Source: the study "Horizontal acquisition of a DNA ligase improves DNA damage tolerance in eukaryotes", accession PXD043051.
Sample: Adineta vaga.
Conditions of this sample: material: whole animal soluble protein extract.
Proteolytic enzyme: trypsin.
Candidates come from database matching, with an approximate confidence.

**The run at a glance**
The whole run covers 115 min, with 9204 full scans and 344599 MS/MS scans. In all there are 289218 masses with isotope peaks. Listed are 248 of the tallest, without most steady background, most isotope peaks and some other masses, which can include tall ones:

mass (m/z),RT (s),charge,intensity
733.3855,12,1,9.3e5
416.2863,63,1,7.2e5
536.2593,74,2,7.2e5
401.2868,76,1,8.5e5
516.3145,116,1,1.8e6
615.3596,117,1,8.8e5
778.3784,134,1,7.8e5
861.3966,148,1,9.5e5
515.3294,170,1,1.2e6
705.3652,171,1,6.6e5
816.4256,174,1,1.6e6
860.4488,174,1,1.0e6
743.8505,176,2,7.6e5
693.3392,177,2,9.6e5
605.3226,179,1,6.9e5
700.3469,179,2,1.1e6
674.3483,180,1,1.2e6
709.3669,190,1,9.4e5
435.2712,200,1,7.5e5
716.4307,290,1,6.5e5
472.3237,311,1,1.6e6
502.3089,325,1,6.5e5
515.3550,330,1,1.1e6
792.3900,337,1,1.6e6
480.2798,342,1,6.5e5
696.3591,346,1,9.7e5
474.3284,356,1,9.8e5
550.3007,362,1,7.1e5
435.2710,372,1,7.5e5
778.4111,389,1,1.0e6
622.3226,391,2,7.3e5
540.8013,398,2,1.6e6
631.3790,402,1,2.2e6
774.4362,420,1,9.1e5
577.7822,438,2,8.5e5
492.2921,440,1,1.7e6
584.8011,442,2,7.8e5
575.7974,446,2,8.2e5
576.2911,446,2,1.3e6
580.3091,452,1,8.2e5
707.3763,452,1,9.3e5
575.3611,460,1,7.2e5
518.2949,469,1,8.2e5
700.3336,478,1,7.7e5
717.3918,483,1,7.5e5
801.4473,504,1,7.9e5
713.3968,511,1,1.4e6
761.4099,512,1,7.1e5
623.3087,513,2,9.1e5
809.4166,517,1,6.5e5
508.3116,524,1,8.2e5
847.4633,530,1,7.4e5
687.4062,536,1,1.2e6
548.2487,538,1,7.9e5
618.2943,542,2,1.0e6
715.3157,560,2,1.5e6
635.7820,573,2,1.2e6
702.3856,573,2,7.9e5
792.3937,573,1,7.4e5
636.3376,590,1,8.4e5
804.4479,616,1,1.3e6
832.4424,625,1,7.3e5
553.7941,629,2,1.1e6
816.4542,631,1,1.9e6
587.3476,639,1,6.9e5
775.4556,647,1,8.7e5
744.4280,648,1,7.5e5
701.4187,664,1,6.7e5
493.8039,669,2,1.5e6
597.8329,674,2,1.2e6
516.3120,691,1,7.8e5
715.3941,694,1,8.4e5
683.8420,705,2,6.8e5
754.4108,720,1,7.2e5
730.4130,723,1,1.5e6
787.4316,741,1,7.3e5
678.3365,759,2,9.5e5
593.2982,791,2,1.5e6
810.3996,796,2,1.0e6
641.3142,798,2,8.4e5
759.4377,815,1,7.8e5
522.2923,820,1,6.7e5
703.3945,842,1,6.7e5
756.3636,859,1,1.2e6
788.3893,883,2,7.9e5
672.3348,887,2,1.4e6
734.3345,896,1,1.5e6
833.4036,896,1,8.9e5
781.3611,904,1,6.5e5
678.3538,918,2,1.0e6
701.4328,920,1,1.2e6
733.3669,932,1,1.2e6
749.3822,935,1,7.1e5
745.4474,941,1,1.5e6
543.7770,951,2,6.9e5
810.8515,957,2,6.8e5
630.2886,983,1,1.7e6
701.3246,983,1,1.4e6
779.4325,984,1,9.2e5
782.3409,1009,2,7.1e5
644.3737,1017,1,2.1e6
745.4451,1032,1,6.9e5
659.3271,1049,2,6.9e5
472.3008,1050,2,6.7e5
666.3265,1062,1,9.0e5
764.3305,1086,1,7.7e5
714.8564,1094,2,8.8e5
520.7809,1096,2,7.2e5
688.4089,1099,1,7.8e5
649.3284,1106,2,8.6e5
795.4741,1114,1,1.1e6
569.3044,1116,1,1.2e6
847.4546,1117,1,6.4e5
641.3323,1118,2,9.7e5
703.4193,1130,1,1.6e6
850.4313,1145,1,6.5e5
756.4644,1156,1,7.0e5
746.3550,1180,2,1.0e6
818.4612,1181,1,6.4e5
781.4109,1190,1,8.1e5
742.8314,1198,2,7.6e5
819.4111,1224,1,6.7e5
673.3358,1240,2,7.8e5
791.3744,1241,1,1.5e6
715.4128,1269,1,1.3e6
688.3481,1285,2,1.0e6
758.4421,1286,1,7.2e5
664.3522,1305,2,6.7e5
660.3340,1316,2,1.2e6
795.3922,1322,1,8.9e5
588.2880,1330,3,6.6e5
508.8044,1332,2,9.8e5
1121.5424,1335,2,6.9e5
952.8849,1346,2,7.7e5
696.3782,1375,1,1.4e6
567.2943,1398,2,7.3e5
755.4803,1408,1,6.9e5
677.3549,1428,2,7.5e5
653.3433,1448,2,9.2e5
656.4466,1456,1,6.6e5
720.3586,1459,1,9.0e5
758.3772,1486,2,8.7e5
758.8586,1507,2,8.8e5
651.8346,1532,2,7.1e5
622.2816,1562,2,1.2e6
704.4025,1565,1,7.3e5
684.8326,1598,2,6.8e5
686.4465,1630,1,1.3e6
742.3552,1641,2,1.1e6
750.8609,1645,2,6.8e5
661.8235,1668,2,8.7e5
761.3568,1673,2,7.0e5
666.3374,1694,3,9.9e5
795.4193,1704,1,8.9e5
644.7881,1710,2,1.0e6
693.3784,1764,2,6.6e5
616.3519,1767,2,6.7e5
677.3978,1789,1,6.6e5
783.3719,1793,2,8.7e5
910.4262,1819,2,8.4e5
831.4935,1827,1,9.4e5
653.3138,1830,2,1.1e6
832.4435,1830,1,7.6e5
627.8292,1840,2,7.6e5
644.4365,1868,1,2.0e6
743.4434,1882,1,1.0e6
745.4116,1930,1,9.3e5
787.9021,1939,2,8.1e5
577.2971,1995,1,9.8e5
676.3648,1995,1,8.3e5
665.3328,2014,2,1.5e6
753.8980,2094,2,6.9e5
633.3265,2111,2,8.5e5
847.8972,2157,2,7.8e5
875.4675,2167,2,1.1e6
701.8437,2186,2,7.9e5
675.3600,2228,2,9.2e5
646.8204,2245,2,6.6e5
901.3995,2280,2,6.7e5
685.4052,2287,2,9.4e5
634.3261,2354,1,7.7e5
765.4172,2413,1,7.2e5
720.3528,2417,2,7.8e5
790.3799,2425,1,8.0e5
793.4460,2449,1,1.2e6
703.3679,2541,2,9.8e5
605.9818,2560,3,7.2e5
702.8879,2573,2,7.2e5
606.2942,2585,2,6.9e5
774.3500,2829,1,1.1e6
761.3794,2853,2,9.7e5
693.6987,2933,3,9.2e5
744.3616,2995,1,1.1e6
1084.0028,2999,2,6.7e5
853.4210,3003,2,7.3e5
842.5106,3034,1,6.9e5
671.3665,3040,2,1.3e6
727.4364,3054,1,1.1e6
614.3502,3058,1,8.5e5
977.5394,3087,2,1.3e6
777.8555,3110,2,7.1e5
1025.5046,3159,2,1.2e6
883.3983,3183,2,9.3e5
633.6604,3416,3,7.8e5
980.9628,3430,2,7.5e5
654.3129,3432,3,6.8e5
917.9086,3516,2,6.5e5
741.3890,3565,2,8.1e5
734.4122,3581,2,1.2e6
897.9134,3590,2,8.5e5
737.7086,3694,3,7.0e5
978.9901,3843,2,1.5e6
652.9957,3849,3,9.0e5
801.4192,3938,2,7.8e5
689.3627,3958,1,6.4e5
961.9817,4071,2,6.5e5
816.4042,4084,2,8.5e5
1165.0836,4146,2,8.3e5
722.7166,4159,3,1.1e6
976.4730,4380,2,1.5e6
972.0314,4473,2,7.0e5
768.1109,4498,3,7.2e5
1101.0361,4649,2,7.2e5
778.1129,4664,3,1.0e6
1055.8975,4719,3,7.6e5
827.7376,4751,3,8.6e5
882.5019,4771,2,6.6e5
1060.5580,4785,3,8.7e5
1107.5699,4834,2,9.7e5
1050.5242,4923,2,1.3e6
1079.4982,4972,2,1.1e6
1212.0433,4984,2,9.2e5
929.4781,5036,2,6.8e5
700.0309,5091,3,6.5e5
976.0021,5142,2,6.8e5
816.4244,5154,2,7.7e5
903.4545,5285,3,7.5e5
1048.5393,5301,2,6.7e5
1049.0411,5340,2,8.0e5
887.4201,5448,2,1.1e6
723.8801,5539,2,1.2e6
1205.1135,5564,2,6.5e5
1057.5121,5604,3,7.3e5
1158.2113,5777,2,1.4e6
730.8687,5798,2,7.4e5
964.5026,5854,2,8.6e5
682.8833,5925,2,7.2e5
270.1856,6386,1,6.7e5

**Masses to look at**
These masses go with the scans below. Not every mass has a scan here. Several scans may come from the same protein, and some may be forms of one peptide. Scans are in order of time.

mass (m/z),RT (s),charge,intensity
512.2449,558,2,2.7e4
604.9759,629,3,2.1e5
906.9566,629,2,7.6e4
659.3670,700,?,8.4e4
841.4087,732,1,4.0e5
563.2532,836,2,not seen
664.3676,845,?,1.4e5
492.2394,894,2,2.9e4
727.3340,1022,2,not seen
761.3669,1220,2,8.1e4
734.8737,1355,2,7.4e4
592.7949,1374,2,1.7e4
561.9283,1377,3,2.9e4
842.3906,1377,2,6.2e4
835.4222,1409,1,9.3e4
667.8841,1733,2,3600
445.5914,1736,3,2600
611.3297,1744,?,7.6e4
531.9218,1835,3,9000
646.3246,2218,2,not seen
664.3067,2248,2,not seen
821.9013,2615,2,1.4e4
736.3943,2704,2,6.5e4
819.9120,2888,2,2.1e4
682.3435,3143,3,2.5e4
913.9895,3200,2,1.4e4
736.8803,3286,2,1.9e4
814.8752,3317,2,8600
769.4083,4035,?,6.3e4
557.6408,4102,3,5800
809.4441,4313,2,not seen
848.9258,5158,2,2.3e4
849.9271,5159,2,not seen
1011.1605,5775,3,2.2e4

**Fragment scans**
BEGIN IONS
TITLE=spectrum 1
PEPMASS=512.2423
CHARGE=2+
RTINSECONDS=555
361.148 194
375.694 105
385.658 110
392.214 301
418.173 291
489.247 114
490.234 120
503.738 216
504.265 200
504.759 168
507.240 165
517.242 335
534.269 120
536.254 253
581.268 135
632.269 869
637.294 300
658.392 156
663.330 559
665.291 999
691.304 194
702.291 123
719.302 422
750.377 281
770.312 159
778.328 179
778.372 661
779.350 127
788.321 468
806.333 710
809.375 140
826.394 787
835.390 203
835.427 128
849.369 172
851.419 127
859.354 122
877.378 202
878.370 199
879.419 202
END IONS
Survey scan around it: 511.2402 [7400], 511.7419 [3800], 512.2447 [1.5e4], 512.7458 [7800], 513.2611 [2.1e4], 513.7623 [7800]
Ion assignments: y4 (392.214) | y5 +D (507.240) | y7 +GV (663.330) | y8 +Y (826.394) | b3 +QS(-h2o)Y (361.148) | b4 +G (418.173) | b5 +V (517.242) | b6 +D (632.269) | b7 +S (719.302) | b8 +S (806.333) | b9 +A (877.378) | y8-NH3 (809.375) | b8-H2O (788.321) | b9-H2O (859.354) | a5 (489.247) | a7 (691.304) | a9 (849.369)
Peptide matches:
1) QS(-h2o)YGVDSSAK 0.90
Source protein: Alpha/beta hydrolase fold-3 domain-containing protein (XAT740_LOCUS25896, A0A814ZJQ0, Adineta ricciae)

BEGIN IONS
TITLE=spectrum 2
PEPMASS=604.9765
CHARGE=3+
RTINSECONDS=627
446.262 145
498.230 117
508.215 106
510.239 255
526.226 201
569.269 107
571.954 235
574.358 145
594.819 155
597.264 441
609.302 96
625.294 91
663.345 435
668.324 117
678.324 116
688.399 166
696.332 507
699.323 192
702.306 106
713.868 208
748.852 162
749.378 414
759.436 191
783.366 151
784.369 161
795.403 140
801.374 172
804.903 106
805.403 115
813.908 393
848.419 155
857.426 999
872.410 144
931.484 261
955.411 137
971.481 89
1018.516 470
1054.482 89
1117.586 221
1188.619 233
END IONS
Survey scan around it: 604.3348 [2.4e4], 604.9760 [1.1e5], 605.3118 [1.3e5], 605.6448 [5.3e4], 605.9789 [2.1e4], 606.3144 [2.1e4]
Ion assignments: y4 (446.262) | y5 +K (574.358) | y6 +N (688.399) | y7 +A (759.436) | y11 (1117.586) | y12 +A (1188.619) | y12++ (594.819) | y13++ +H (663.345) | y14++ +T (713.868) | y16++ +EA (813.908) | y17++ +S (857.426) | y17+++ (571.954) | b6 (625.294) | b7 +A (696.332) | b11 (1054.482) | b15++ (748.852) | y16-H2O++ (804.903) | y16-NH3++ (805.403) | y17-H2O++ (848.419) | b7-H2O (678.324)
Peptide matches:
1) VSEATHAATGEANKEVAK 0.75

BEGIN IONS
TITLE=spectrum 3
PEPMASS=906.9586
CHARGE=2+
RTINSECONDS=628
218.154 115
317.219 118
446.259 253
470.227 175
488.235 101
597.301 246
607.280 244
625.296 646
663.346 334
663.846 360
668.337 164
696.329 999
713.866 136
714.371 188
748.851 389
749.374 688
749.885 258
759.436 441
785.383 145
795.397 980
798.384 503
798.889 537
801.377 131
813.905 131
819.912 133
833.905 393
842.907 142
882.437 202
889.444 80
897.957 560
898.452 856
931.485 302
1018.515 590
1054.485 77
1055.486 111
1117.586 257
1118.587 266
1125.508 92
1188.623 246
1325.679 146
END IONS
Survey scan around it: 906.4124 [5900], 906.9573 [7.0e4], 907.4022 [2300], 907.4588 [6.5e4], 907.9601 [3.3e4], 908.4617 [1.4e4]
Ion assignments: y3 +VAK (317.219) | y4 +E (446.259) | y7 +ANK (759.436) | y11 (1117.586) | y12 +A (1188.623) | y13 +H (1325.679) | y13++ (663.346) | y14++ +T (713.866) | y16++ +EA (813.905) | b5 (488.235) | b6 +H (625.296) | b7 +A (696.329) | b11 (1054.485) | b12 +A (1125.508) | b15++ +NKE (748.851) | b16++ +V (798.384) | b17++ +A (833.905) | b5-H2O (470.227) | b6-H2O (607.280) | a6 (597.301) | a7 (668.337) | parent-H2O++ (897.957) | parent-NH3++ (898.452) | y13++ iso1 (663.846) | y14++ iso1 (714.371) | b16++ iso1 (798.889) | y11 iso1 (1118.587)
Peptide matches:
1) VSEATHAATGEANKEVAK 0.75

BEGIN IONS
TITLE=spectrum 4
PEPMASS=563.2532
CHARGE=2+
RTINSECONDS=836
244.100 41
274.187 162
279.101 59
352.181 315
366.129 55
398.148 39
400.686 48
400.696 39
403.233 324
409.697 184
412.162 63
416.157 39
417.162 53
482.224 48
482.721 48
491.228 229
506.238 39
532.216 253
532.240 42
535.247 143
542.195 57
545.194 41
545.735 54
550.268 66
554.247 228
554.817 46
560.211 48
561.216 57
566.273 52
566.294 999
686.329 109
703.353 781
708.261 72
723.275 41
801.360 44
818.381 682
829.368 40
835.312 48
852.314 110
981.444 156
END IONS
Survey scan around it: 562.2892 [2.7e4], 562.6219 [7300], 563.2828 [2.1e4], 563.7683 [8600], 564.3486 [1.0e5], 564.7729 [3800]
Ion assignments: y2 +VR (274.187) | y3 +E (403.233) | y4 +Y (566.294) | y5 +H (703.353) | y5++ (352.181) | y6 +D (818.381) | y6++ (409.697) | y7 +Y (981.444) | y7++ (491.228) | b5 (560.211) | b6 +Y (723.275) | b7 +E (852.314) | y5-NH3 (686.329) | y6-NH3 (801.360) | y6-H2O++ (400.686) | y7-H2O++ (482.224) | b5-H2O (542.195) | a5 (532.216) | parent-H2O++ (554.247) | int. SYD (366.129) | int. YDH (416.157) | y7-H2O++ iso1 (482.721)
Peptide matches:
1) GSYDHYEVR 0.99
Source protein: Intraflagellar transport protein (QVE165_LOCUS25627, A0A814WF88, Adineta steineri)

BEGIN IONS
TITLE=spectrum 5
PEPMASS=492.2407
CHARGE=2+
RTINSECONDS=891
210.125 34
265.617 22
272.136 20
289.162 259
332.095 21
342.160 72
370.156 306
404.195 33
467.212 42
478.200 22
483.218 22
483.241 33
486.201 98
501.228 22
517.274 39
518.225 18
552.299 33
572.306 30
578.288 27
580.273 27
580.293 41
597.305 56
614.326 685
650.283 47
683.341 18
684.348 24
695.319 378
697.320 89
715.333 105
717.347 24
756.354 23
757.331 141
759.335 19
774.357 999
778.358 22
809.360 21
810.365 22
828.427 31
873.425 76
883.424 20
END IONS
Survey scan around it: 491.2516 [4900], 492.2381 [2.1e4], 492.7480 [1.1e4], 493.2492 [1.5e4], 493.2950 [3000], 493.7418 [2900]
Ion assignments: no ion series assigned
Peptide matches: unassigned

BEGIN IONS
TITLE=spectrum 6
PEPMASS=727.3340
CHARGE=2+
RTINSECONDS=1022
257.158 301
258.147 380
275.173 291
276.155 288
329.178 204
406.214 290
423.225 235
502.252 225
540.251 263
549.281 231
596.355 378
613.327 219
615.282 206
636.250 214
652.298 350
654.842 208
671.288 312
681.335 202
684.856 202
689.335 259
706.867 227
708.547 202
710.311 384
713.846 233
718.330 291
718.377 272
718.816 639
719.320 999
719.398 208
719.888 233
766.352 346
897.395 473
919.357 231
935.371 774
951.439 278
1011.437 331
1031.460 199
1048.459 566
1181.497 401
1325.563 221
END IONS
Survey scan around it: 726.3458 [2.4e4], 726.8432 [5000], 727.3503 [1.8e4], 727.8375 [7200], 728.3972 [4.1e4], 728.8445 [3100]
Ion assignments: y2 +QK (275.173) | y3 +M (406.214) | y6 +SC(cam)L (766.352) | y7 +M (897.395) | y8 +N (1011.437) | y11 +ANE (1325.563) | b8 (935.371) | b9 +L (1048.459) | y2-H2O (257.158) | y2-NH3 (258.147) | b5-NH3 (540.251) | b6-NH3 (671.288) | parent-H2O++ (718.330) | parent-NH3++ (718.816) | parent-NH3++ iso1 (719.320)
Peptide matches:
1) KANENMSC(cam)LMQK 0.99
Source protein: Uncharacterized protein (BJG266_LOCUS28607, A0A815RHG3, Adineta steineri)

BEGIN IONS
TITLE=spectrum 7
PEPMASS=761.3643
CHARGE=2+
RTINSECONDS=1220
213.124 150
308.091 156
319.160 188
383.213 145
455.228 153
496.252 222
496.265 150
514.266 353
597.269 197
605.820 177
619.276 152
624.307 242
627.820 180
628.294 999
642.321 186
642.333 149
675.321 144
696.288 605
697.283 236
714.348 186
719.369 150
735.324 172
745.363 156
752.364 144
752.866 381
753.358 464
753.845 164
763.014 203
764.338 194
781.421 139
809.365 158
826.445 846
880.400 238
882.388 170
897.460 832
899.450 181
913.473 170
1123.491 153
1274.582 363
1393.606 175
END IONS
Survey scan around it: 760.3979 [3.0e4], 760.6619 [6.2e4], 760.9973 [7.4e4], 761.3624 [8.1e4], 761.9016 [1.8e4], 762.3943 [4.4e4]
Ion assignments: y6 (696.288) | y7 +I (809.365) | y8 +A (880.400) | y10 +DQ (1123.491) | y11++ +N (619.276) | y13 +GV (1393.606) | b5 (514.266) | b6 +Q (642.321) | b8 +AI (826.445) | b9 +S (913.473) | b12 +MDD (1274.582) | b5-H2O (496.252) | b6-H2O (624.307) | parent-H2O++ (752.364)
Peptide matches:
1) KGVNDQAISMDDTK 0.99
Source protein: Ubiquitin-like domain-containing protein (EDS130_LOCUS7173, A0A815RRZ5, Adineta ricciae)

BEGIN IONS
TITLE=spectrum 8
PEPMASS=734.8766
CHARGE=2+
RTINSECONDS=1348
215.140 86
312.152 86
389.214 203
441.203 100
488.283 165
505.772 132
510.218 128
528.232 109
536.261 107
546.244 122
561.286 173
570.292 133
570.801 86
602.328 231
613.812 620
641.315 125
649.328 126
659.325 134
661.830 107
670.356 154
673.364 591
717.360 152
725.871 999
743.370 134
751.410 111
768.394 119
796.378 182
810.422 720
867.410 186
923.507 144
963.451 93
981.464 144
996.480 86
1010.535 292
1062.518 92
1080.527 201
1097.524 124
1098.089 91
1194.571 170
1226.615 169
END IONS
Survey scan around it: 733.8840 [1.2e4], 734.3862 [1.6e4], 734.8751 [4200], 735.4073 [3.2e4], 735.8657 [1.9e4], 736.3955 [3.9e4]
Ion assignments: y3 +NQK (389.214) | y4 +V (488.283) | y5 +N (602.328) | y6 +A (673.364) | y7 +H (810.422) | y8 +L (923.507) | y9 +S (1010.535) | y9++ (505.772) | y10++ +E (570.292) | y11 +S (1226.615) | y11++ (613.812) | y12++ +L (670.356) | b5 (546.244) | b6 +L (659.325) | b7 +H (796.378) | b8 +A (867.410) | b9 +N (981.464) | b10 +V (1080.527) | b11 +N (1194.571) | b12++ +Q (661.830) | y10-H2O++ (561.286) | b3-H2O (312.152) | b4-H2O (441.203) | b5-H2O (528.232) | b6-H2O (641.315) | b9-H2O (963.451) | b10-H2O (1062.518) | a2 (215.140) | a7 (768.394) | parent-H2O++ (725.871)
Peptide matches:
1) ELSESLHANVNQK 0.99
Source protein: Alpha/beta hydrolase fold-3 domain-containing protein (XAT740_LOCUS25896, A0A814ZJQ0, Adineta ricciae)

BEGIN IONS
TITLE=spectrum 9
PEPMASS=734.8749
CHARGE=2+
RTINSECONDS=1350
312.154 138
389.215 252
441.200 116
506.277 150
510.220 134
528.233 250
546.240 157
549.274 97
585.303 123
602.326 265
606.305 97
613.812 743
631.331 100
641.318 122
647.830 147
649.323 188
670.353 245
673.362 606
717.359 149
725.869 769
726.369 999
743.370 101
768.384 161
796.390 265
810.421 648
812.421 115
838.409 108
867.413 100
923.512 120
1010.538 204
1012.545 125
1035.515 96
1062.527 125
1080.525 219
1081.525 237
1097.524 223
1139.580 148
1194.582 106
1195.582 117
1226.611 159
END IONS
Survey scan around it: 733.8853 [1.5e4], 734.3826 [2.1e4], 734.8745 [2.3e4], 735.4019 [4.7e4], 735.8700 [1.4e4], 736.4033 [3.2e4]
The same precursor as scan 8 and at about the same time. The peaks in common include that scan's y5, y6, y7, y8, y9, y11, y11++ and y12++.
Ion assignments: y3 +NQK (389.215) | y5 +NV (602.326) | y6 +A (673.362) | y7 +H (810.421) | y8 +L (923.512) | y9 +S (1010.538) | y10 +E (1139.580) | y11 +S (1226.611) | y11++ (613.812) | y12++ +L (670.353) | b5 (546.240) | b7 +LH (796.390) | b8 +A (867.413) | b10 +NV (1080.525) | b11 +N (1194.582) | y5-NH3 (585.303) | b3-H2O (312.154) | b4-H2O (441.200) | b5-H2O (528.233) | b6-H2O (641.318) | b10-H2O (1062.527) | a7 (768.384) | parent-H2O++ (725.869) | parent-H2O++ iso1 (726.369) | b10 iso1 (1081.525) | b11 iso1 (1195.582)
Peptide matches:
1) ELSESLHANVNQK 0.99
Source protein: Alpha/beta hydrolase fold-3 domain-containing protein (XAT740_LOCUS25896, A0A814ZJQ0, Adineta ricciae)

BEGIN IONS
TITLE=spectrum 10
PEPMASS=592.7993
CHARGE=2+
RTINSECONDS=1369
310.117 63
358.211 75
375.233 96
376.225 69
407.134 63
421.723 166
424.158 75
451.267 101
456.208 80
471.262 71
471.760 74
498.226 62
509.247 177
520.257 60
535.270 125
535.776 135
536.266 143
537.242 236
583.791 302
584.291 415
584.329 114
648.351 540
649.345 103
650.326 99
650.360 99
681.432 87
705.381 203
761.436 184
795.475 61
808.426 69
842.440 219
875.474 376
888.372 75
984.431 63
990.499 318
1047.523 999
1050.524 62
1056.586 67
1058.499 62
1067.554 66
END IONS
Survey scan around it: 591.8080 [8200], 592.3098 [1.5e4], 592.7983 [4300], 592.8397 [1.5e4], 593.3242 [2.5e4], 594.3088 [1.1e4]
Ion assignments: y3 +TVR (375.233) | y4 +C(cam) (535.270) | y5 +L (648.351) | y6 +I (761.436) | y7 +N (875.474) | y8 +D (990.499) | y9 +G (1047.523) | b3 +HGD (310.117) | b4 +N (424.158) | b5 +I (537.242) | b6 +L (650.326) | b8++ +C(cam)T (456.208) | y3-NH3 (358.211) | b4-NH3 (407.134) | a5 (509.247) | parent-H2O++ (583.791) | parent-NH3++ (584.291)
Peptide matches:
1) HGDNILC(cam)TVR 0.99
Source protein: Intraflagellar transport protein (QVE165_LOCUS25627, A0A814WF88, Adineta steineri)

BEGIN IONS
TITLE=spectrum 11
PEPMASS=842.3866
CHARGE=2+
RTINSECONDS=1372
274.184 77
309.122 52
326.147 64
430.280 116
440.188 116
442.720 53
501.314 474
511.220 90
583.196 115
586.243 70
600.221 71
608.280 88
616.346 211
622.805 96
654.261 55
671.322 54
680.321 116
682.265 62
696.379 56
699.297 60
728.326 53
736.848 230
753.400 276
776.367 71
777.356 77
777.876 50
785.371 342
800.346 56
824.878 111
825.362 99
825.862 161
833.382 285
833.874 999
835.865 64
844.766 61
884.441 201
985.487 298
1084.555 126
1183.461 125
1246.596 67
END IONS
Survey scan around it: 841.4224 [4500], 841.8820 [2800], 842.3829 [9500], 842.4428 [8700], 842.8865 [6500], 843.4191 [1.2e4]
Ion assignments: y2 +VR (274.184) | y4 +GV (430.280) | y5 +A (501.314) | y6 +D (616.346) | y7 +H (753.400) | y8 +M (884.441) | y8++ (442.720) | y9 +T (985.487) | y10 +V (1084.555) | y11++ +C(cam) (622.805) | y13++ +NN (736.848) | y14++ +P (785.371) | b3 +NPN (326.147) | b4 +N (440.188) | b5 +C(cam) (600.221) | b6 +V (699.297) | b7 +T (800.346) | b10 +MHD (1183.461) | y13-NH3++ (728.326) | y14-H2O++ (776.367) | b3-NH3 (309.122) | b5-NH3 (583.196) | b6-NH3 (682.265) | parent-H2O++ (833.382) | parent-NH3++ (833.874)
Peptide matches:
1) NPNNC(cam)VTMHDAGVVR 0.99
Source protein: Clathrin/coatomer adaptor adaptin-like N-terminal domain-containing protein (EDS130_LOCUS30267, A0A815DA40, Adineta ricciae)

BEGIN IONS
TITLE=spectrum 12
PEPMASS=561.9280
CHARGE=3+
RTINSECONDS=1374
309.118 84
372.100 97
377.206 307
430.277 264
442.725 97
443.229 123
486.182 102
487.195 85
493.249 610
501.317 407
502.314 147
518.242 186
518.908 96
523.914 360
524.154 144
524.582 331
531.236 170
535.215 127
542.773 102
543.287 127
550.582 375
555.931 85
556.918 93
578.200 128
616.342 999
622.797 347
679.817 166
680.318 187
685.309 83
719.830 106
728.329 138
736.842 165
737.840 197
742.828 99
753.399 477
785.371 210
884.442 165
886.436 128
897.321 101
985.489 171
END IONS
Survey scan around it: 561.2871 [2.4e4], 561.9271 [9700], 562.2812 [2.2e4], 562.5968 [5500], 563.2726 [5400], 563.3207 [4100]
Same neutral mass as scan 11, at another charge and at about the same time. Recurring here: scan 11's y6, y7, y8, y8++, y9, y11++, y13++ and y14++.
Ion assignments: y4 (430.277) | y5 +A (501.317) | y6 +D (616.342) | y7 +H (753.399) | y7++ (377.206) | y8 +M (884.442) | y8++ (442.725) | y9 +T (985.489) | y9++ (493.249) | y11++ +C(cam)V (622.797) | y12++ +N (679.817) | y13++ +N (736.842) | y14++ +P (785.371) | y14+++ (523.914) | y13-NH3++ (728.329) | b3-NH3 (309.118) | parent-H2O+++ (555.931) | y12++ iso1 (680.318)
Peptide matches:
1) NPNNC(cam)VTMHDAGVVR 0.99
Source protein: Clathrin/coatomer adaptor adaptin-like N-terminal domain-containing protein (EDS130_LOCUS30267, A0A815DA40, Adineta ricciae)

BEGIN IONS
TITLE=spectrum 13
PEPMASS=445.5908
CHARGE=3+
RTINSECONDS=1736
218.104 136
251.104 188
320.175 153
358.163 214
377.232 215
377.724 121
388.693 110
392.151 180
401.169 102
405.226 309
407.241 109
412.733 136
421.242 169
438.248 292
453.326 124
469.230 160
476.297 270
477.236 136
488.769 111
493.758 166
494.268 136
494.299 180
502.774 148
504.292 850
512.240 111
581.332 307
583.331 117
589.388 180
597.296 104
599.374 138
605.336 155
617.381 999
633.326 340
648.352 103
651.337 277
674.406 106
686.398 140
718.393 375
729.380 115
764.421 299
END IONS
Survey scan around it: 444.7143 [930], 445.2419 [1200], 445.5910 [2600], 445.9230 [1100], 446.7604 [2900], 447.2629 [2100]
Ion assignments: y4 (494.299) | y5 +S (581.332) | y6 +H (718.393) | b4 (405.226) | b5 +V (504.292) | b6 +L (617.381) | b7++ +H (377.724) | b8++ +S (421.242) | b9++ +Y (502.774) | y7-H2O++ (407.241) | b6-H2O (599.374) | a4 (377.232) | a5 (476.297) | a6 (589.388) | int. SY (251.104)
Peptide matches:
1) HGPLVLHSYLAK 0.99
Source protein: Intraflagellar transport protein (QVE165_LOCUS25627, A0A814WF88, Adineta steineri)

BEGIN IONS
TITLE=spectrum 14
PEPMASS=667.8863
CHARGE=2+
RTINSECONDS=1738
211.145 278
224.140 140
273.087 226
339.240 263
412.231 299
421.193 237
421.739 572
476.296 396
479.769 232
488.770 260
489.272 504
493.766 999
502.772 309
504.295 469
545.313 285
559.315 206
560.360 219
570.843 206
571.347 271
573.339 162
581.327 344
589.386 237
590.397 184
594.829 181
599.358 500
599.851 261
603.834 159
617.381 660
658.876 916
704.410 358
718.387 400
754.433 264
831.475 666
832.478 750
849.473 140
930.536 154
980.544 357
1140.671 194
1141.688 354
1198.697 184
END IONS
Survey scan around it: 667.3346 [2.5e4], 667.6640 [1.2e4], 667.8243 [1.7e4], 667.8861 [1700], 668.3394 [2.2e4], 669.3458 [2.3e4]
Same neutral mass as scan 13, at another charge and at about the same time. Recurring here: scan 13's b5, b6, b9++, y5 and y6.
Ion assignments: y5 (581.327) | y6 +H (718.387) | y7 +L (831.475) | y8 +V (930.536) | y10 +PL (1140.671) | y10++ (570.843) | y11++ +G (599.358) | b5 (504.295) | b6 +L (617.381) | b7 +H (754.433) | b9++ +SY (502.772) | b10++ +L (559.315) | b11++ +A (594.829) | b8-H2O++ (412.231) | b9-H2O++ (493.766) | a5 (476.296) | a6 (589.386) | parent-H2O++ (658.876) | int. PL (211.145) | int. PLVLH (560.360) | y10++ iso1 (571.347)
Peptide matches:
1) HGPLVLHSYLAK 0.99
Source protein: Intraflagellar transport protein (QVE165_LOCUS25627, A0A814WF88, Adineta steineri)

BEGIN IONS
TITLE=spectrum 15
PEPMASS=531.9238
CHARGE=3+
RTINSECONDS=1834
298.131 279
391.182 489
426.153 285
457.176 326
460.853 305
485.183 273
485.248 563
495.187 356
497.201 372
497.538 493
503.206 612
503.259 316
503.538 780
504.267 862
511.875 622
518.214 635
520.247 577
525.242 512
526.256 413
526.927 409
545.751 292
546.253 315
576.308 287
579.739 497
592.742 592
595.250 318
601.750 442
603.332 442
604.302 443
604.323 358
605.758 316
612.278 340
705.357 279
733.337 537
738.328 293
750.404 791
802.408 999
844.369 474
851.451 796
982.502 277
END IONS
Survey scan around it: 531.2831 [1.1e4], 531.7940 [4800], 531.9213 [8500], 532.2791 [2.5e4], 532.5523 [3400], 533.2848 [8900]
Ion assignments: y3 +DEK (391.182) | y4 +L (504.267) | y5 +V (603.332) | y6 +F (750.404) | y7 +T (851.451) | y8 +M (982.502) | y13++ (733.337) | b5 (525.242) | b6 +S (612.278) | b8 +MT (844.369) | b10++ +FV (545.751) | b6-NH3 (595.250) | b6-NH3++ (298.131) | parent-NH3+++ (526.256) | b10++ iso1 (546.253)
Peptide matches:
1) KSDGHSMTFVLDEK 0.99
Source protein: Ubiquitin-like domain-containing protein (EDS130_LOCUS7173, A0A815RRZ5, Adineta ricciae)

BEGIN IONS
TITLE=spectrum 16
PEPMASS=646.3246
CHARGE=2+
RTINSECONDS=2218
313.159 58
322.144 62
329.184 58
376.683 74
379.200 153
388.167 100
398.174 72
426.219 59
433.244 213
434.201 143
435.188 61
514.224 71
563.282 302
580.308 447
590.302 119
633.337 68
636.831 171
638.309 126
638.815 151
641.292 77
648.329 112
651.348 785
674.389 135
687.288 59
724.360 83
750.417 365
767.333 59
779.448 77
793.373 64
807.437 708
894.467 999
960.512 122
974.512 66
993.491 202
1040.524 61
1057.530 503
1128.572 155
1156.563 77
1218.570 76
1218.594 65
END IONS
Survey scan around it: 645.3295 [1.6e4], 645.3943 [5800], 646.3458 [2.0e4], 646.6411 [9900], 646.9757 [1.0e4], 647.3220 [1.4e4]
Ion assignments: y4 (433.244) | y5 +F (580.308) | y6 +A (651.348) | y7 +V (750.417) | y8 +G (807.437) | y9 +S (894.467) | y10 +Y (1057.530) | y11 +A (1128.572) | b3 +YAY (398.174) | b6 +SGV (641.292) | y3-NH3 (329.184) | y5-NH3 (563.282) | y6-H2O (633.337) | y10-NH3 (1040.524) | int. AFSQ (434.201)
Peptide matches:
1) YAYSGVAFSQAK 0.99
Source protein: Thymidylate kinase (EDS130_LOCUS11464, A0A814C023, Adineta ricciae)

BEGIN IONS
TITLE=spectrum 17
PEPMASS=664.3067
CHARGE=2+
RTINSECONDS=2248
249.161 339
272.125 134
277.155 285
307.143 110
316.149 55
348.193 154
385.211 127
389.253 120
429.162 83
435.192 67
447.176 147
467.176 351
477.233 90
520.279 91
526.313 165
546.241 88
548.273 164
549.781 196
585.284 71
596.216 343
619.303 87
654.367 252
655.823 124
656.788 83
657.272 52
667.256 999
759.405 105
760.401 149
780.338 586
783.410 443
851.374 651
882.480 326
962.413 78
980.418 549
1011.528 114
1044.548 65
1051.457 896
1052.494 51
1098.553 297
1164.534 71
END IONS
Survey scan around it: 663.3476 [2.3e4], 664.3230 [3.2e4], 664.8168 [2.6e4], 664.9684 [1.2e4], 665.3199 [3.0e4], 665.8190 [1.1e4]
Ion assignments: y2 +C(cam)K (307.143) | y3 +C(cam) (467.176) | y4 +E (596.216) | y5 +A (667.256) | y6 +I (780.338) | y7 +A (851.374) | y8 +E (980.418) | y9 +A (1051.457) | y10 +L (1164.534) | b2 +YL (277.155) | b3 +A (348.193) | b4 +E (477.233) | b5 +A (548.273) | y8-H2O (962.413) | a2 (249.161) | a5 (520.279) | int. AEA (272.125) | int. LAEA (385.211)
Peptide matches:
1) YLAEAIAEC(cam)C(cam)K 0.99
Source protein: Clathrin/coatomer adaptor adaptin-like N-terminal domain-containing protein (EDS130_LOCUS30267, A0A815DA40, Adineta ricciae)

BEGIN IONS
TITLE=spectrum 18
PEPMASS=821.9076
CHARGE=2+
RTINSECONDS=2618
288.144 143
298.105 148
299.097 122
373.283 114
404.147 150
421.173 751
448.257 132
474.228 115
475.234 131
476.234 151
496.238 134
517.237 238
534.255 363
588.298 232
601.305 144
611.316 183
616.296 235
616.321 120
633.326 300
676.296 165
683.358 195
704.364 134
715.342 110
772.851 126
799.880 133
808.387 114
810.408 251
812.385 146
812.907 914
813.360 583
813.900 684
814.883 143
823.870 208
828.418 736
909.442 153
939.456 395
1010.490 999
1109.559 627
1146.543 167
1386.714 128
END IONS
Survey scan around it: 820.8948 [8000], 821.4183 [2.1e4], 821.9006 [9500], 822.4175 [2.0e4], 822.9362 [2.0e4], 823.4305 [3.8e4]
Ion assignments: y4 (448.257) | y5 +Y (611.316) | y7 +QA (810.408) | y8 +E (939.456) | y9 +A (1010.490) | y10 +V (1109.559) | b3 +QEY (421.173) | b4 +I (534.255) | b5 +V (633.326) | b6 +A (704.364) | b3-NH3 (404.147) | b5-NH3 (616.296) | parent-H2O++ (812.907)
Peptide matches:
1) QEYIVAEQAYTATR 0.99
Source protein: Intraflagellar transport protein (QVE165_LOCUS25627, A0A814WF88, Adineta steineri)

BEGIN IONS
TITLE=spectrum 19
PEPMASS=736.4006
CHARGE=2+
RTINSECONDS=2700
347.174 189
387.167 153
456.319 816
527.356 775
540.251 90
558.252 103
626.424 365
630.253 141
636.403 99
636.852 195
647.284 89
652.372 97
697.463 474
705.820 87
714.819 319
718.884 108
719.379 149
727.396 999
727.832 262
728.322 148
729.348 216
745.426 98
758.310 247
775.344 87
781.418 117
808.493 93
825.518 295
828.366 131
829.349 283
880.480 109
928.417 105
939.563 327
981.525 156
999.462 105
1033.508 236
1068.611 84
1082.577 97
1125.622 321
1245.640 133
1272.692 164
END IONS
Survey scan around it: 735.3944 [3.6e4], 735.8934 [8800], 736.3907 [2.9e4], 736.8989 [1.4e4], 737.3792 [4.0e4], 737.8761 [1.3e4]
Ion assignments: y4 (456.319) | y5 +A (527.356) | y6 +V (626.424) | y7 +A (697.463) | y8 +Q (825.518) | y9 +N (939.563) | y10 +E (1068.611) | y11 +G (1125.622) | y12 +F (1272.692) | y12++ (636.852) | b3 +QAF (347.174) | b6 +GEN (647.284) | b7 +Q (775.344) | y8-NH3 (808.493) | b4-NH3 (387.167) | b6-NH3 (630.253) | b7-NH3 (758.310) | b8-H2O (828.366) | b8-NH3 (829.349) | b9-NH3 (928.417) | b10-NH3 (999.462) | parent-H2O++ (727.396)
Peptide matches:
1) QAFGENQAVAPLVK 0.99
Source protein: Clathrin/coatomer adaptor adaptin-like N-terminal domain-containing protein (EDS130_LOCUS30267, A0A815DA40, Adineta ricciae)

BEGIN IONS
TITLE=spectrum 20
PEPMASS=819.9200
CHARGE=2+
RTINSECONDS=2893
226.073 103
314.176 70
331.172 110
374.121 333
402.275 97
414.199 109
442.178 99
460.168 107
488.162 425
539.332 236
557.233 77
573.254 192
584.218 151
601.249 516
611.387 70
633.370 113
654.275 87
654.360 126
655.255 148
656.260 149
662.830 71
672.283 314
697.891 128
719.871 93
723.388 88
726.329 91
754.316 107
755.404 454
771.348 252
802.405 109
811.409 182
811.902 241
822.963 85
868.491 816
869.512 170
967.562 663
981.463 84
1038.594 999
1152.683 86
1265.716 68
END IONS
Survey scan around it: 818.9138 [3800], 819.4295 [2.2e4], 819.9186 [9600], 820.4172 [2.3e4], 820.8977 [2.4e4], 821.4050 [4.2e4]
Ion assignments: y4 (402.275) | y5 +H (539.332) | y6 +D (654.360) | y7 +T (755.404) | y8 +I (868.491) | y9 +V (967.562) | y10 +A (1038.594) | y12 +NL (1265.716) | y12++ (633.370) | y13++ +E (697.891) | b3 +DEE (374.121) | b4 +N (488.162) | b5 +L (601.249) | b6 +A (672.283) | b7 +V (771.348) | b5-NH3 (584.218) | b6-H2O (654.275) | b6-NH3 (655.255) | b7-NH3 (754.316) | a4 (460.168) | a5 (573.254) | parent-NH3++ (811.409)
Peptide matches:
1) DEENLAVITDHGVVK 0.99
Source protein: Clathrin/coatomer adaptor adaptin-like N-terminal domain-containing protein (EDS130_LOCUS30267, A0A815DA40, Adineta ricciae)

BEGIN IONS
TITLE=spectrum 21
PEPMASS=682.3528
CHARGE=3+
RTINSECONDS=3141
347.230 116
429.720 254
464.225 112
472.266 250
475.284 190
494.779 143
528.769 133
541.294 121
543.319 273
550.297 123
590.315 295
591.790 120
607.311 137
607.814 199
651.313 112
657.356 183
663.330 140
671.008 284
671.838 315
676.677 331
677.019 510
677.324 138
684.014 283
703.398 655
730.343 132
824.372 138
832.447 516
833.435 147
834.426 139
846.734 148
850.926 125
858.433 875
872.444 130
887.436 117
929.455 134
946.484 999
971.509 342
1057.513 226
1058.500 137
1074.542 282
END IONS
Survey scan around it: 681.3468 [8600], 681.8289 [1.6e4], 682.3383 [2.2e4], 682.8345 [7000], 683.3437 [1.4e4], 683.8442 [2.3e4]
Ion assignments: no ion series assigned
Peptide matches: unassigned

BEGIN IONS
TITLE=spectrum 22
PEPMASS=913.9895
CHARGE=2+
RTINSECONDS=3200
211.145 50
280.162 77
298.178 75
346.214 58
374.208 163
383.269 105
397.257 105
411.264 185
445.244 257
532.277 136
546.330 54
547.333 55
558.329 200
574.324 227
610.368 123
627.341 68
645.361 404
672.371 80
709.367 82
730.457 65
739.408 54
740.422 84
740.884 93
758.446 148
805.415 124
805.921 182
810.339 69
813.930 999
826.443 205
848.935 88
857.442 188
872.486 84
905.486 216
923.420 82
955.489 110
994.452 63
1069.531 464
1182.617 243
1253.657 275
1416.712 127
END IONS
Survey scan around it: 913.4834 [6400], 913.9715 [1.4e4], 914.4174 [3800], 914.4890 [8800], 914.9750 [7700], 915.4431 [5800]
Ion assignments: no ion series assigned
Peptide matches: none found

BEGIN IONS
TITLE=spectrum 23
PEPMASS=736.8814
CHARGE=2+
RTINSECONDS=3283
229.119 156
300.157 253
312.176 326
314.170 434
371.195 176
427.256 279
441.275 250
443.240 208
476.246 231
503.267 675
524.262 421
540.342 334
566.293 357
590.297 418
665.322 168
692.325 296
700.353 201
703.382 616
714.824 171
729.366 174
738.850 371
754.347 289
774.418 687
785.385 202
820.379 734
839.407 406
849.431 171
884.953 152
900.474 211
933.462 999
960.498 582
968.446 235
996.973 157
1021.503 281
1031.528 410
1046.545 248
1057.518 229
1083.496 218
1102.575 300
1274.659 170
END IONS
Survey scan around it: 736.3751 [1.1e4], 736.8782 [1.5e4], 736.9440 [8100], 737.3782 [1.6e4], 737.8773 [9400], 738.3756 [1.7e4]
Ion assignments: y4 (503.267) | y5 +S (590.297) | y6 +I (703.382) | y7 +A (774.418) | y8 +W (960.498) | y9 +A (1031.528) | y10 +A (1102.575) | b2 +VE (229.119) | b3 +A (300.157) | b4 +A (371.195)
Peptide matches:
1) VEAAAAWAISPC(cam)VK 0.99
Source protein: Clathrin/coatomer adaptor adaptin-like N-terminal domain-containing protein (EDS130_LOCUS30267, A0A815DA40, Adineta ricciae)

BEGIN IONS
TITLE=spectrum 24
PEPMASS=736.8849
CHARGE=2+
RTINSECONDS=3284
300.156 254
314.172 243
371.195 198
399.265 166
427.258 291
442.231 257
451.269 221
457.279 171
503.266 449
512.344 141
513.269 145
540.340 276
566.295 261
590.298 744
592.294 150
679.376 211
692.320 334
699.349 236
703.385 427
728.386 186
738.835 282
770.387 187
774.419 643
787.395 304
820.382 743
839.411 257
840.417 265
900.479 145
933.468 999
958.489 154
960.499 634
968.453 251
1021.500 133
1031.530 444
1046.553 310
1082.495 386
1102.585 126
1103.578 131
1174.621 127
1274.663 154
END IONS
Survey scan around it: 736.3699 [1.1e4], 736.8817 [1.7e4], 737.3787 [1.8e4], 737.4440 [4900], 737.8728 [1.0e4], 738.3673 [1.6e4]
The same precursor as scan 23 and at about the same time. Recurring here: scan 23's b4, y4, y5, y6, y7, y8, y9 and y10.
Ion assignments: y4 (503.266) | y5 +S (590.298) | y6 +I (703.385) | y7 +A (774.419) | y8 +W (960.499) | y9 +A (1031.530) | y10 +A (1102.585) | b3 +VEA (300.156) | b4 +A (371.195) | b5 +A (442.231) | b6 +A (513.269) | b7 +W (699.349) | b8 +A (770.387)
Peptide matches:
1) VEAAAAWAISPC(cam)VK 0.99
Source protein: Clathrin/coatomer adaptor adaptin-like N-terminal domain-containing protein (EDS130_LOCUS30267, A0A815DA40, Adineta ricciae)

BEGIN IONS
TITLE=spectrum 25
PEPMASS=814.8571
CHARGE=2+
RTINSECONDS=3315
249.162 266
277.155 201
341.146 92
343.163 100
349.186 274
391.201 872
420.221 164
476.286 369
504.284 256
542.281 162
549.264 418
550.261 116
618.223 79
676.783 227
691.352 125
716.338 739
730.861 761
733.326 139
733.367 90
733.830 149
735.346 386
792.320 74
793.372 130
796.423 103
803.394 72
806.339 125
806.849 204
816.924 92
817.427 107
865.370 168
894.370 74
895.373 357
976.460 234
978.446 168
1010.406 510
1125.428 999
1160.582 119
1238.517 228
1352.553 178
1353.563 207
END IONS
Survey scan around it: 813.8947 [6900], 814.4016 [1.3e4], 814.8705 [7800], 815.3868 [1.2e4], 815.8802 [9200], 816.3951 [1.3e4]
Ion assignments: y3 +SSR (349.186) | y4 +A (420.221) | y5 +E (549.264) | y6 +W (735.346) | y7 +C(cam) (895.373) | y8 +D (1010.406) | y9 +D (1125.428) | y10 +I (1238.517) | y11 +N (1352.553) | y11++ (676.783) | y12++ +L (733.326) | b2 +YL (277.155) | b3 +N (391.201) | b4 +I (504.284) | b7 +DDC(cam) (894.370) | b6-H2O (716.338) | a2 (249.162) | a4 (476.286) | parent-NH3++ (806.339) | int. NID (343.163) | y12++ iso1 (733.830) | y11 iso1 (1353.563)
Peptide matches:
1) YLNIDDC(cam)WEASSR 0.99
Source protein: Alpha-galactosidase (VCS650_LOCUS29352, A0A815BF25, Adineta steineri)

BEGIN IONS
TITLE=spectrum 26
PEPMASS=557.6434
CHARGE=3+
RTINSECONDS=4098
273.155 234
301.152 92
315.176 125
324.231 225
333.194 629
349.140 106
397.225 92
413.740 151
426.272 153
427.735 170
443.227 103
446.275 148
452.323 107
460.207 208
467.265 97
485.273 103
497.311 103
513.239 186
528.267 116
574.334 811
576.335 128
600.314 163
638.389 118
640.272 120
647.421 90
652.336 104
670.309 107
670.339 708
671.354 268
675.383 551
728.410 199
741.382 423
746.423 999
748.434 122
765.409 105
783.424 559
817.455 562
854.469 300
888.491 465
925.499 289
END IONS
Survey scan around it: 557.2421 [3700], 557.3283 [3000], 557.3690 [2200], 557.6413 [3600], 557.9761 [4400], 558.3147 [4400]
Ion assignments: y2 +WK (333.194) | y3 +I (446.275) | y5 +GA (574.334) | y6 +T (675.383) | y7 +A (746.423) | y8 +A (817.455) | y9 +A (888.491) | b4 (460.207) | b6 +PL (670.339) | b7 +L (783.424) | b8 +A (854.469) | b8++ (427.735) | b9 +A (925.499) | y7-H2O (728.410) | b6-H2O (652.336) | b7-H2O (765.409) | int. AATG (301.152) | int. PLL (324.231) | int. KPLL (452.323)
Peptide matches:
1) TDN(deam)KPLLAAATGAIWK 0.95
Source protein: Clathrin/coatomer adaptor adaptin-like N-terminal domain-containing protein (EDS130_LOCUS30267, A0A815DA40, Adineta ricciae)

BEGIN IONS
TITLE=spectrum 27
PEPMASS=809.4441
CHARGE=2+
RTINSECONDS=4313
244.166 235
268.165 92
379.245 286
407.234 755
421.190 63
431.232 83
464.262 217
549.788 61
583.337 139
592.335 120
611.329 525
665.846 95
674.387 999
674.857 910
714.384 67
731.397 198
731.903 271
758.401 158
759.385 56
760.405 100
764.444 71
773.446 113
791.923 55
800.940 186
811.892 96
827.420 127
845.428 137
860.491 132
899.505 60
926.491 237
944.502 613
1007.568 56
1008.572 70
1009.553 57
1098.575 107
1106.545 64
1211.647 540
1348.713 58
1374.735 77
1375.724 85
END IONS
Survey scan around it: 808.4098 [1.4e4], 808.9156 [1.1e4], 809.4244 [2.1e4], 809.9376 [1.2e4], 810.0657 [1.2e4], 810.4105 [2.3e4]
Ion assignments: y2 +PK (244.166) | y6 (674.387) | y7 +V (773.446) | y8 +S (860.491) | y9 +F (1007.568) | y12 +HGF (1348.713) | y12++ (674.857) | y13++ +L (731.397) | b4 (407.234) | b5 +G (464.262) | b6 +F (611.329) | b7 +F (758.401) | b8 +S (845.428) | b9 +V (944.502) | b11 +PG (1098.575) | b11++ (549.788) | b12 +I (1211.647) | b13 +Y (1374.735) | y12-H2O++ (665.846) | b8-H2O (827.420) | b9-H2O (926.491) | a4 (379.245) | a6 (583.337) | parent-NH3++ (800.940) | int. PGI (268.165) | int. FSVP (431.232) | y13++ iso1 (731.903) | y9 iso1 (1008.572)
Peptide matches:
1) GVLHGFFSVPGIYPK 0.99
Source protein: Alpha/beta hydrolase fold-3 domain-containing protein (XAT740_LOCUS25896, A0A814ZJQ0, Adineta ricciae)

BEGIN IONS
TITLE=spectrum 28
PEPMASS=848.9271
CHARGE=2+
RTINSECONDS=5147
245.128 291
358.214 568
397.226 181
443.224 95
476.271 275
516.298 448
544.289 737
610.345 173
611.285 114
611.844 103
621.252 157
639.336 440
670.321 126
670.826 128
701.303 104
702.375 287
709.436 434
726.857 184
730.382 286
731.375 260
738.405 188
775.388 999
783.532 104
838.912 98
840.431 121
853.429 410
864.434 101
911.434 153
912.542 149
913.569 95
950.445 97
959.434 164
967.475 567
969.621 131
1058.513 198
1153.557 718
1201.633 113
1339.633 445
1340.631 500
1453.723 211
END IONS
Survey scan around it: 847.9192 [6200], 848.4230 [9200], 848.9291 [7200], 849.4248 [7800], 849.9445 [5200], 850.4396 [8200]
Ion assignments: y4 (476.271) | y5 +Y (639.336) | y6 +V (738.405) | y7 +D (853.429) | y8 +N (967.475) | y9 +W (1153.557) | y10 +W (1339.633) | y10++ (670.321) | y11++ +I (726.857) | y12++ +P (775.388) | b2 +FP (245.128) | b3 +I (358.214) | b4 +W (544.289) | b5 +W (730.382) | b7 +ND (959.434) | b8 +V (1058.513) | y8-NH3 (950.445) | a4 (516.298) | a5 (702.375) | int. PIW (397.226) | y10++ iso1 (670.826) | y10 iso1 (1340.631)
Peptide matches:
1) FPIWWNDVYQ(deam)VTK 0.95
Source protein: Alpha/beta hydrolase fold-3 domain-containing protein (XAT740_LOCUS25896, A0A814ZJQ0, Adineta ricciae)

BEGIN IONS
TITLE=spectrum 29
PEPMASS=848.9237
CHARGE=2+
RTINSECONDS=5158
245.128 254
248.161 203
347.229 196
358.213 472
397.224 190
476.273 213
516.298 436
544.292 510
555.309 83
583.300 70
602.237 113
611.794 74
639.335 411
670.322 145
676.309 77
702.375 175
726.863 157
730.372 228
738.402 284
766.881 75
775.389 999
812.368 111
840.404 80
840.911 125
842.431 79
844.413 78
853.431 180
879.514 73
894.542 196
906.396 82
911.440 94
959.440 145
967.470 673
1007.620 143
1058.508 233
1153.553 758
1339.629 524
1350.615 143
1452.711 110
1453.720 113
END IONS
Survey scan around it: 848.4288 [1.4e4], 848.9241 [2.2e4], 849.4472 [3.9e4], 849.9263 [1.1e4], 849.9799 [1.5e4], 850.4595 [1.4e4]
Same precursor as scan 28 and at about the same time. Recurring here: that scan's y6, y7, y8, y9, y10, y10++, y11++ and y12++.
Ion assignments: y2 +TK (248.161) | y3 +V (347.229) | y4 +Q(deam) (476.273) | y5 +Y (639.335) | y6 +V (738.402) | y7 +D (853.431) | y8 +N (967.470) | y9 +W (1153.553) | y10 +W (1339.629) | y10++ (670.322) | y11 +I (1452.711) | y11++ (726.863) | y12++ +P (775.389) | b2 +FP (245.128) | b3 +I (358.213) | b4 +W (544.292) | b5 +W (730.372) | b6 +N (844.413) | b7 +D (959.440) | b8 +V (1058.508) | b10 +YQ(deam) (1350.615) | y12-NH3++ (766.881) | a4 (516.298) | a5 (702.375) | parent-NH3++ (840.404) | int. PIW (397.224) | int. PIWW (583.300) | int. WWND (602.237) | int. PIWWND (812.368) | parent-NH3++ iso1 (840.911) | y11 iso1 (1453.720)
Peptide matches:
1) FPIWWNDVYQ(deam)VTK 0.99
Source protein: Alpha/beta hydrolase fold-3 domain-containing protein (XAT740_LOCUS25896, A0A814ZJQ0, Adineta ricciae)

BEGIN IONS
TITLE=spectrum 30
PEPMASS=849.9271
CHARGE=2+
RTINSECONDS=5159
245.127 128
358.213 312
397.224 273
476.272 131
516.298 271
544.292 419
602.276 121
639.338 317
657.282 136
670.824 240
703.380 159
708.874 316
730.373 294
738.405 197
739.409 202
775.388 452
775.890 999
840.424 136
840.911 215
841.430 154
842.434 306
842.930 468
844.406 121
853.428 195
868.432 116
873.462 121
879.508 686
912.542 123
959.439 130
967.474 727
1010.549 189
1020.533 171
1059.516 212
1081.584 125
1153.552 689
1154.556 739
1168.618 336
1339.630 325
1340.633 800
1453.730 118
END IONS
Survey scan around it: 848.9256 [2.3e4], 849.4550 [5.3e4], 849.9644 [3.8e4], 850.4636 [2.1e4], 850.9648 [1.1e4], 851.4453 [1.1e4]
Ion assignments: y4 (476.272) | y5 +Y (639.338) | y6 +V (738.405) | y7 +D (853.428) | y8 +N (967.474) | y9 +W (1153.552) | y10 +W (1339.630) | y12++ +PI (775.388) | b2 +FP (245.127) | b3 +I (358.213) | b4 +W (544.292) | b5 +W (730.373) | b6 +N (844.406) | b7 +D (959.439) | a4 (516.298) | int. PIW (397.224) | y6 iso1 (739.409) | y12++ iso1 (775.890) | y9 iso1 (1154.556) | y10 iso1 (1340.633)
Peptide matches:
1) FPIWWNDVYQ(deam)VTK picked at isotope +2 0.40
Source protein: Alpha/beta hydrolase fold-3 domain-containing protein (XAT740_LOCUS25896, A0A814ZJQ0, Adineta ricciae), if the peptide is right

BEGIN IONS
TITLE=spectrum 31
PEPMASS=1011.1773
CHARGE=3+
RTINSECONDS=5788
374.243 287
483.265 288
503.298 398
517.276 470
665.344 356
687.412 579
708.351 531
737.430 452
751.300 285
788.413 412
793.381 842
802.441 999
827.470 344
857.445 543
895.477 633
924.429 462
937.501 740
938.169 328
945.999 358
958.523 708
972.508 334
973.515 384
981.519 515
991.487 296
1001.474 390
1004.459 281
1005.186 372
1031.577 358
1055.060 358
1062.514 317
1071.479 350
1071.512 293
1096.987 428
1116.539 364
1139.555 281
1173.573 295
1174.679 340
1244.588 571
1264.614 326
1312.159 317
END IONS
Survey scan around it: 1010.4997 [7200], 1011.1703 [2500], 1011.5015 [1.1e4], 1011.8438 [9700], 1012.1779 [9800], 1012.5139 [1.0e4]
Ion assignments: no ion series assigned
Peptide matches: unassigned

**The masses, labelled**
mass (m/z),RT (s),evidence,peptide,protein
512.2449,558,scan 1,QS(-h2o)YGVDSSAK,Alpha/beta hydrolase fold-3 domain-containing protein (A0A814ZJQ0)
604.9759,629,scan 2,VSEATHAATGEANKEVAK (uncertain),-
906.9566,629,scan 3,VSEATHAATGEANKEVAK (uncertain),-
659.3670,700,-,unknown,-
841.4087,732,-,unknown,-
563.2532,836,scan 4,GSYDHYEVR,Intraflagellar transport protein (A0A814WF88)
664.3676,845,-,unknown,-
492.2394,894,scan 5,unknown,-
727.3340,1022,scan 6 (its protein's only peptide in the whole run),KANENMSC(cam)LMQK,Uncharacterized protein (A0A815RHG3) (rests on one peptide)
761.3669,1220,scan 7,KGVNDQAISMDDTK,Ubiquitin-like domain-containing protein (A0A815RRZ5)
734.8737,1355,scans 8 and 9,ELSESLHANVNQK,Alpha/beta hydrolase fold-3 domain-containing protein (A0A814ZJQ0)
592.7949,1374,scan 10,HGDNILC(cam)TVR,Intraflagellar transport protein (A0A814WF88)
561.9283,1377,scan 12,NPNNC(cam)VTMHDAGVVR,Clathrin/coatomer adaptor adaptin-like N-terminal domain-containing protein (A0A815DA40)
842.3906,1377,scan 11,NPNNC(cam)VTMHDAGVVR,Clathrin/coatomer adaptor adaptin-like N-terminal domain-containing protein (A0A815DA40)
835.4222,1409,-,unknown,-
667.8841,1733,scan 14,HGPLVLHSYLAK,Intraflagellar transport protein (A0A814WF88)
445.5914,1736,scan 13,HGPLVLHSYLAK,Intraflagellar transport protein (A0A814WF88)
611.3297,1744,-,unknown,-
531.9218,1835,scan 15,KSDGHSMTFVLDEK,Ubiquitin-like domain-containing protein (A0A815RRZ5)
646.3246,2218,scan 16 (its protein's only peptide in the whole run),YAYSGVAFSQAK,Thymidylate kinase (A0A814C023) (rests on one peptide)
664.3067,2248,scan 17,YLAEAIAEC(cam)C(cam)K,Clathrin/coatomer adaptor adaptin-like N-terminal domain-containing protein (A0A815DA40)
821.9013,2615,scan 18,QEYIVAEQAYTATR,Intraflagellar transport protein (A0A814WF88)
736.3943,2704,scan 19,QAFGENQAVAPLVK,Clathrin/coatomer adaptor adaptin-like N-terminal domain-containing protein (A0A815DA40)
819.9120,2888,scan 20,DEENLAVITDHGVVK,Clathrin/coatomer adaptor adaptin-like N-terminal domain-containing protein (A0A815DA40)
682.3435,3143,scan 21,unknown,-
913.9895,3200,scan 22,unknown,-
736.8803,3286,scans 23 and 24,VEAAAAWAISPC(cam)VK,Clathrin/coatomer adaptor adaptin-like N-terminal domain-containing protein (A0A815DA40)
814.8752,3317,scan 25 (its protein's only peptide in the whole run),YLNIDDC(cam)WEASSR,Alpha-galactosidase (A0A815BF25) (rests on one peptide)
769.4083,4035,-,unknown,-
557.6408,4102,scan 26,TDN(deam)KPLLAAATGAIWK,Clathrin/coatomer adaptor adaptin-like N-terminal domain-containing protein (A0A815DA40)
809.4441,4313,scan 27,GVLHGFFSVPGIYPK,Alpha/beta hydrolase fold-3 domain-containing protein (A0A814ZJQ0)
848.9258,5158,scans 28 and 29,FPIWWNDVYQ(deam)VTK,Alpha/beta hydrolase fold-3 domain-containing protein (A0A814ZJQ0)
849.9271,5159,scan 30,FPIWWNDVYQ(deam)VTK picked at isotope +2 (only a guess),"Alpha/beta hydrolase fold-3 domain-containing protein (A0A814ZJQ0), if the peptide is right"
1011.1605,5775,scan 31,unknown,-

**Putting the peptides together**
- Scans 1, 8, 9, 27, 28 and 29: 4 peptides of Alpha/beta hydrolase fold-3 domain-containing protein (XAT740_LOCUS25896, A0A814ZJQ0, Adineta ricciae). These scans cover residues 36-48, 129-141, 148-157 and 282-296 of its 312 residues. Scan 30 may belong here too.
- Scans 4, 10, 13, 14 and 18: 4 peptides of Intraflagellar transport protein (QVE165_LOCUS25627, A0A814WF88, Adineta steineri). These scans cover residues 427-436, 646-659, 679-687 and 1453-1464 of its 2065 residues.
- Scans 7 and 15: 2 peptides of Ubiquitin-like domain-containing protein (EDS130_LOCUS7173, A0A815RRZ5, Adineta ricciae). These scans cover residues 22-35 and 79-92 of its 107 residues.
- Scans 11, 12, 17, 19, 20, 23, 24 and 26: 6 peptides of Clathrin/coatomer adaptor adaptin-like N-terminal domain-containing protein (EDS130_LOCUS30267, A0A815DA40, Adineta ricciae). These scans cover residues 378-393, 506-519, 563-577, 593-603, 609-622 and 645-659 of its 696 residues.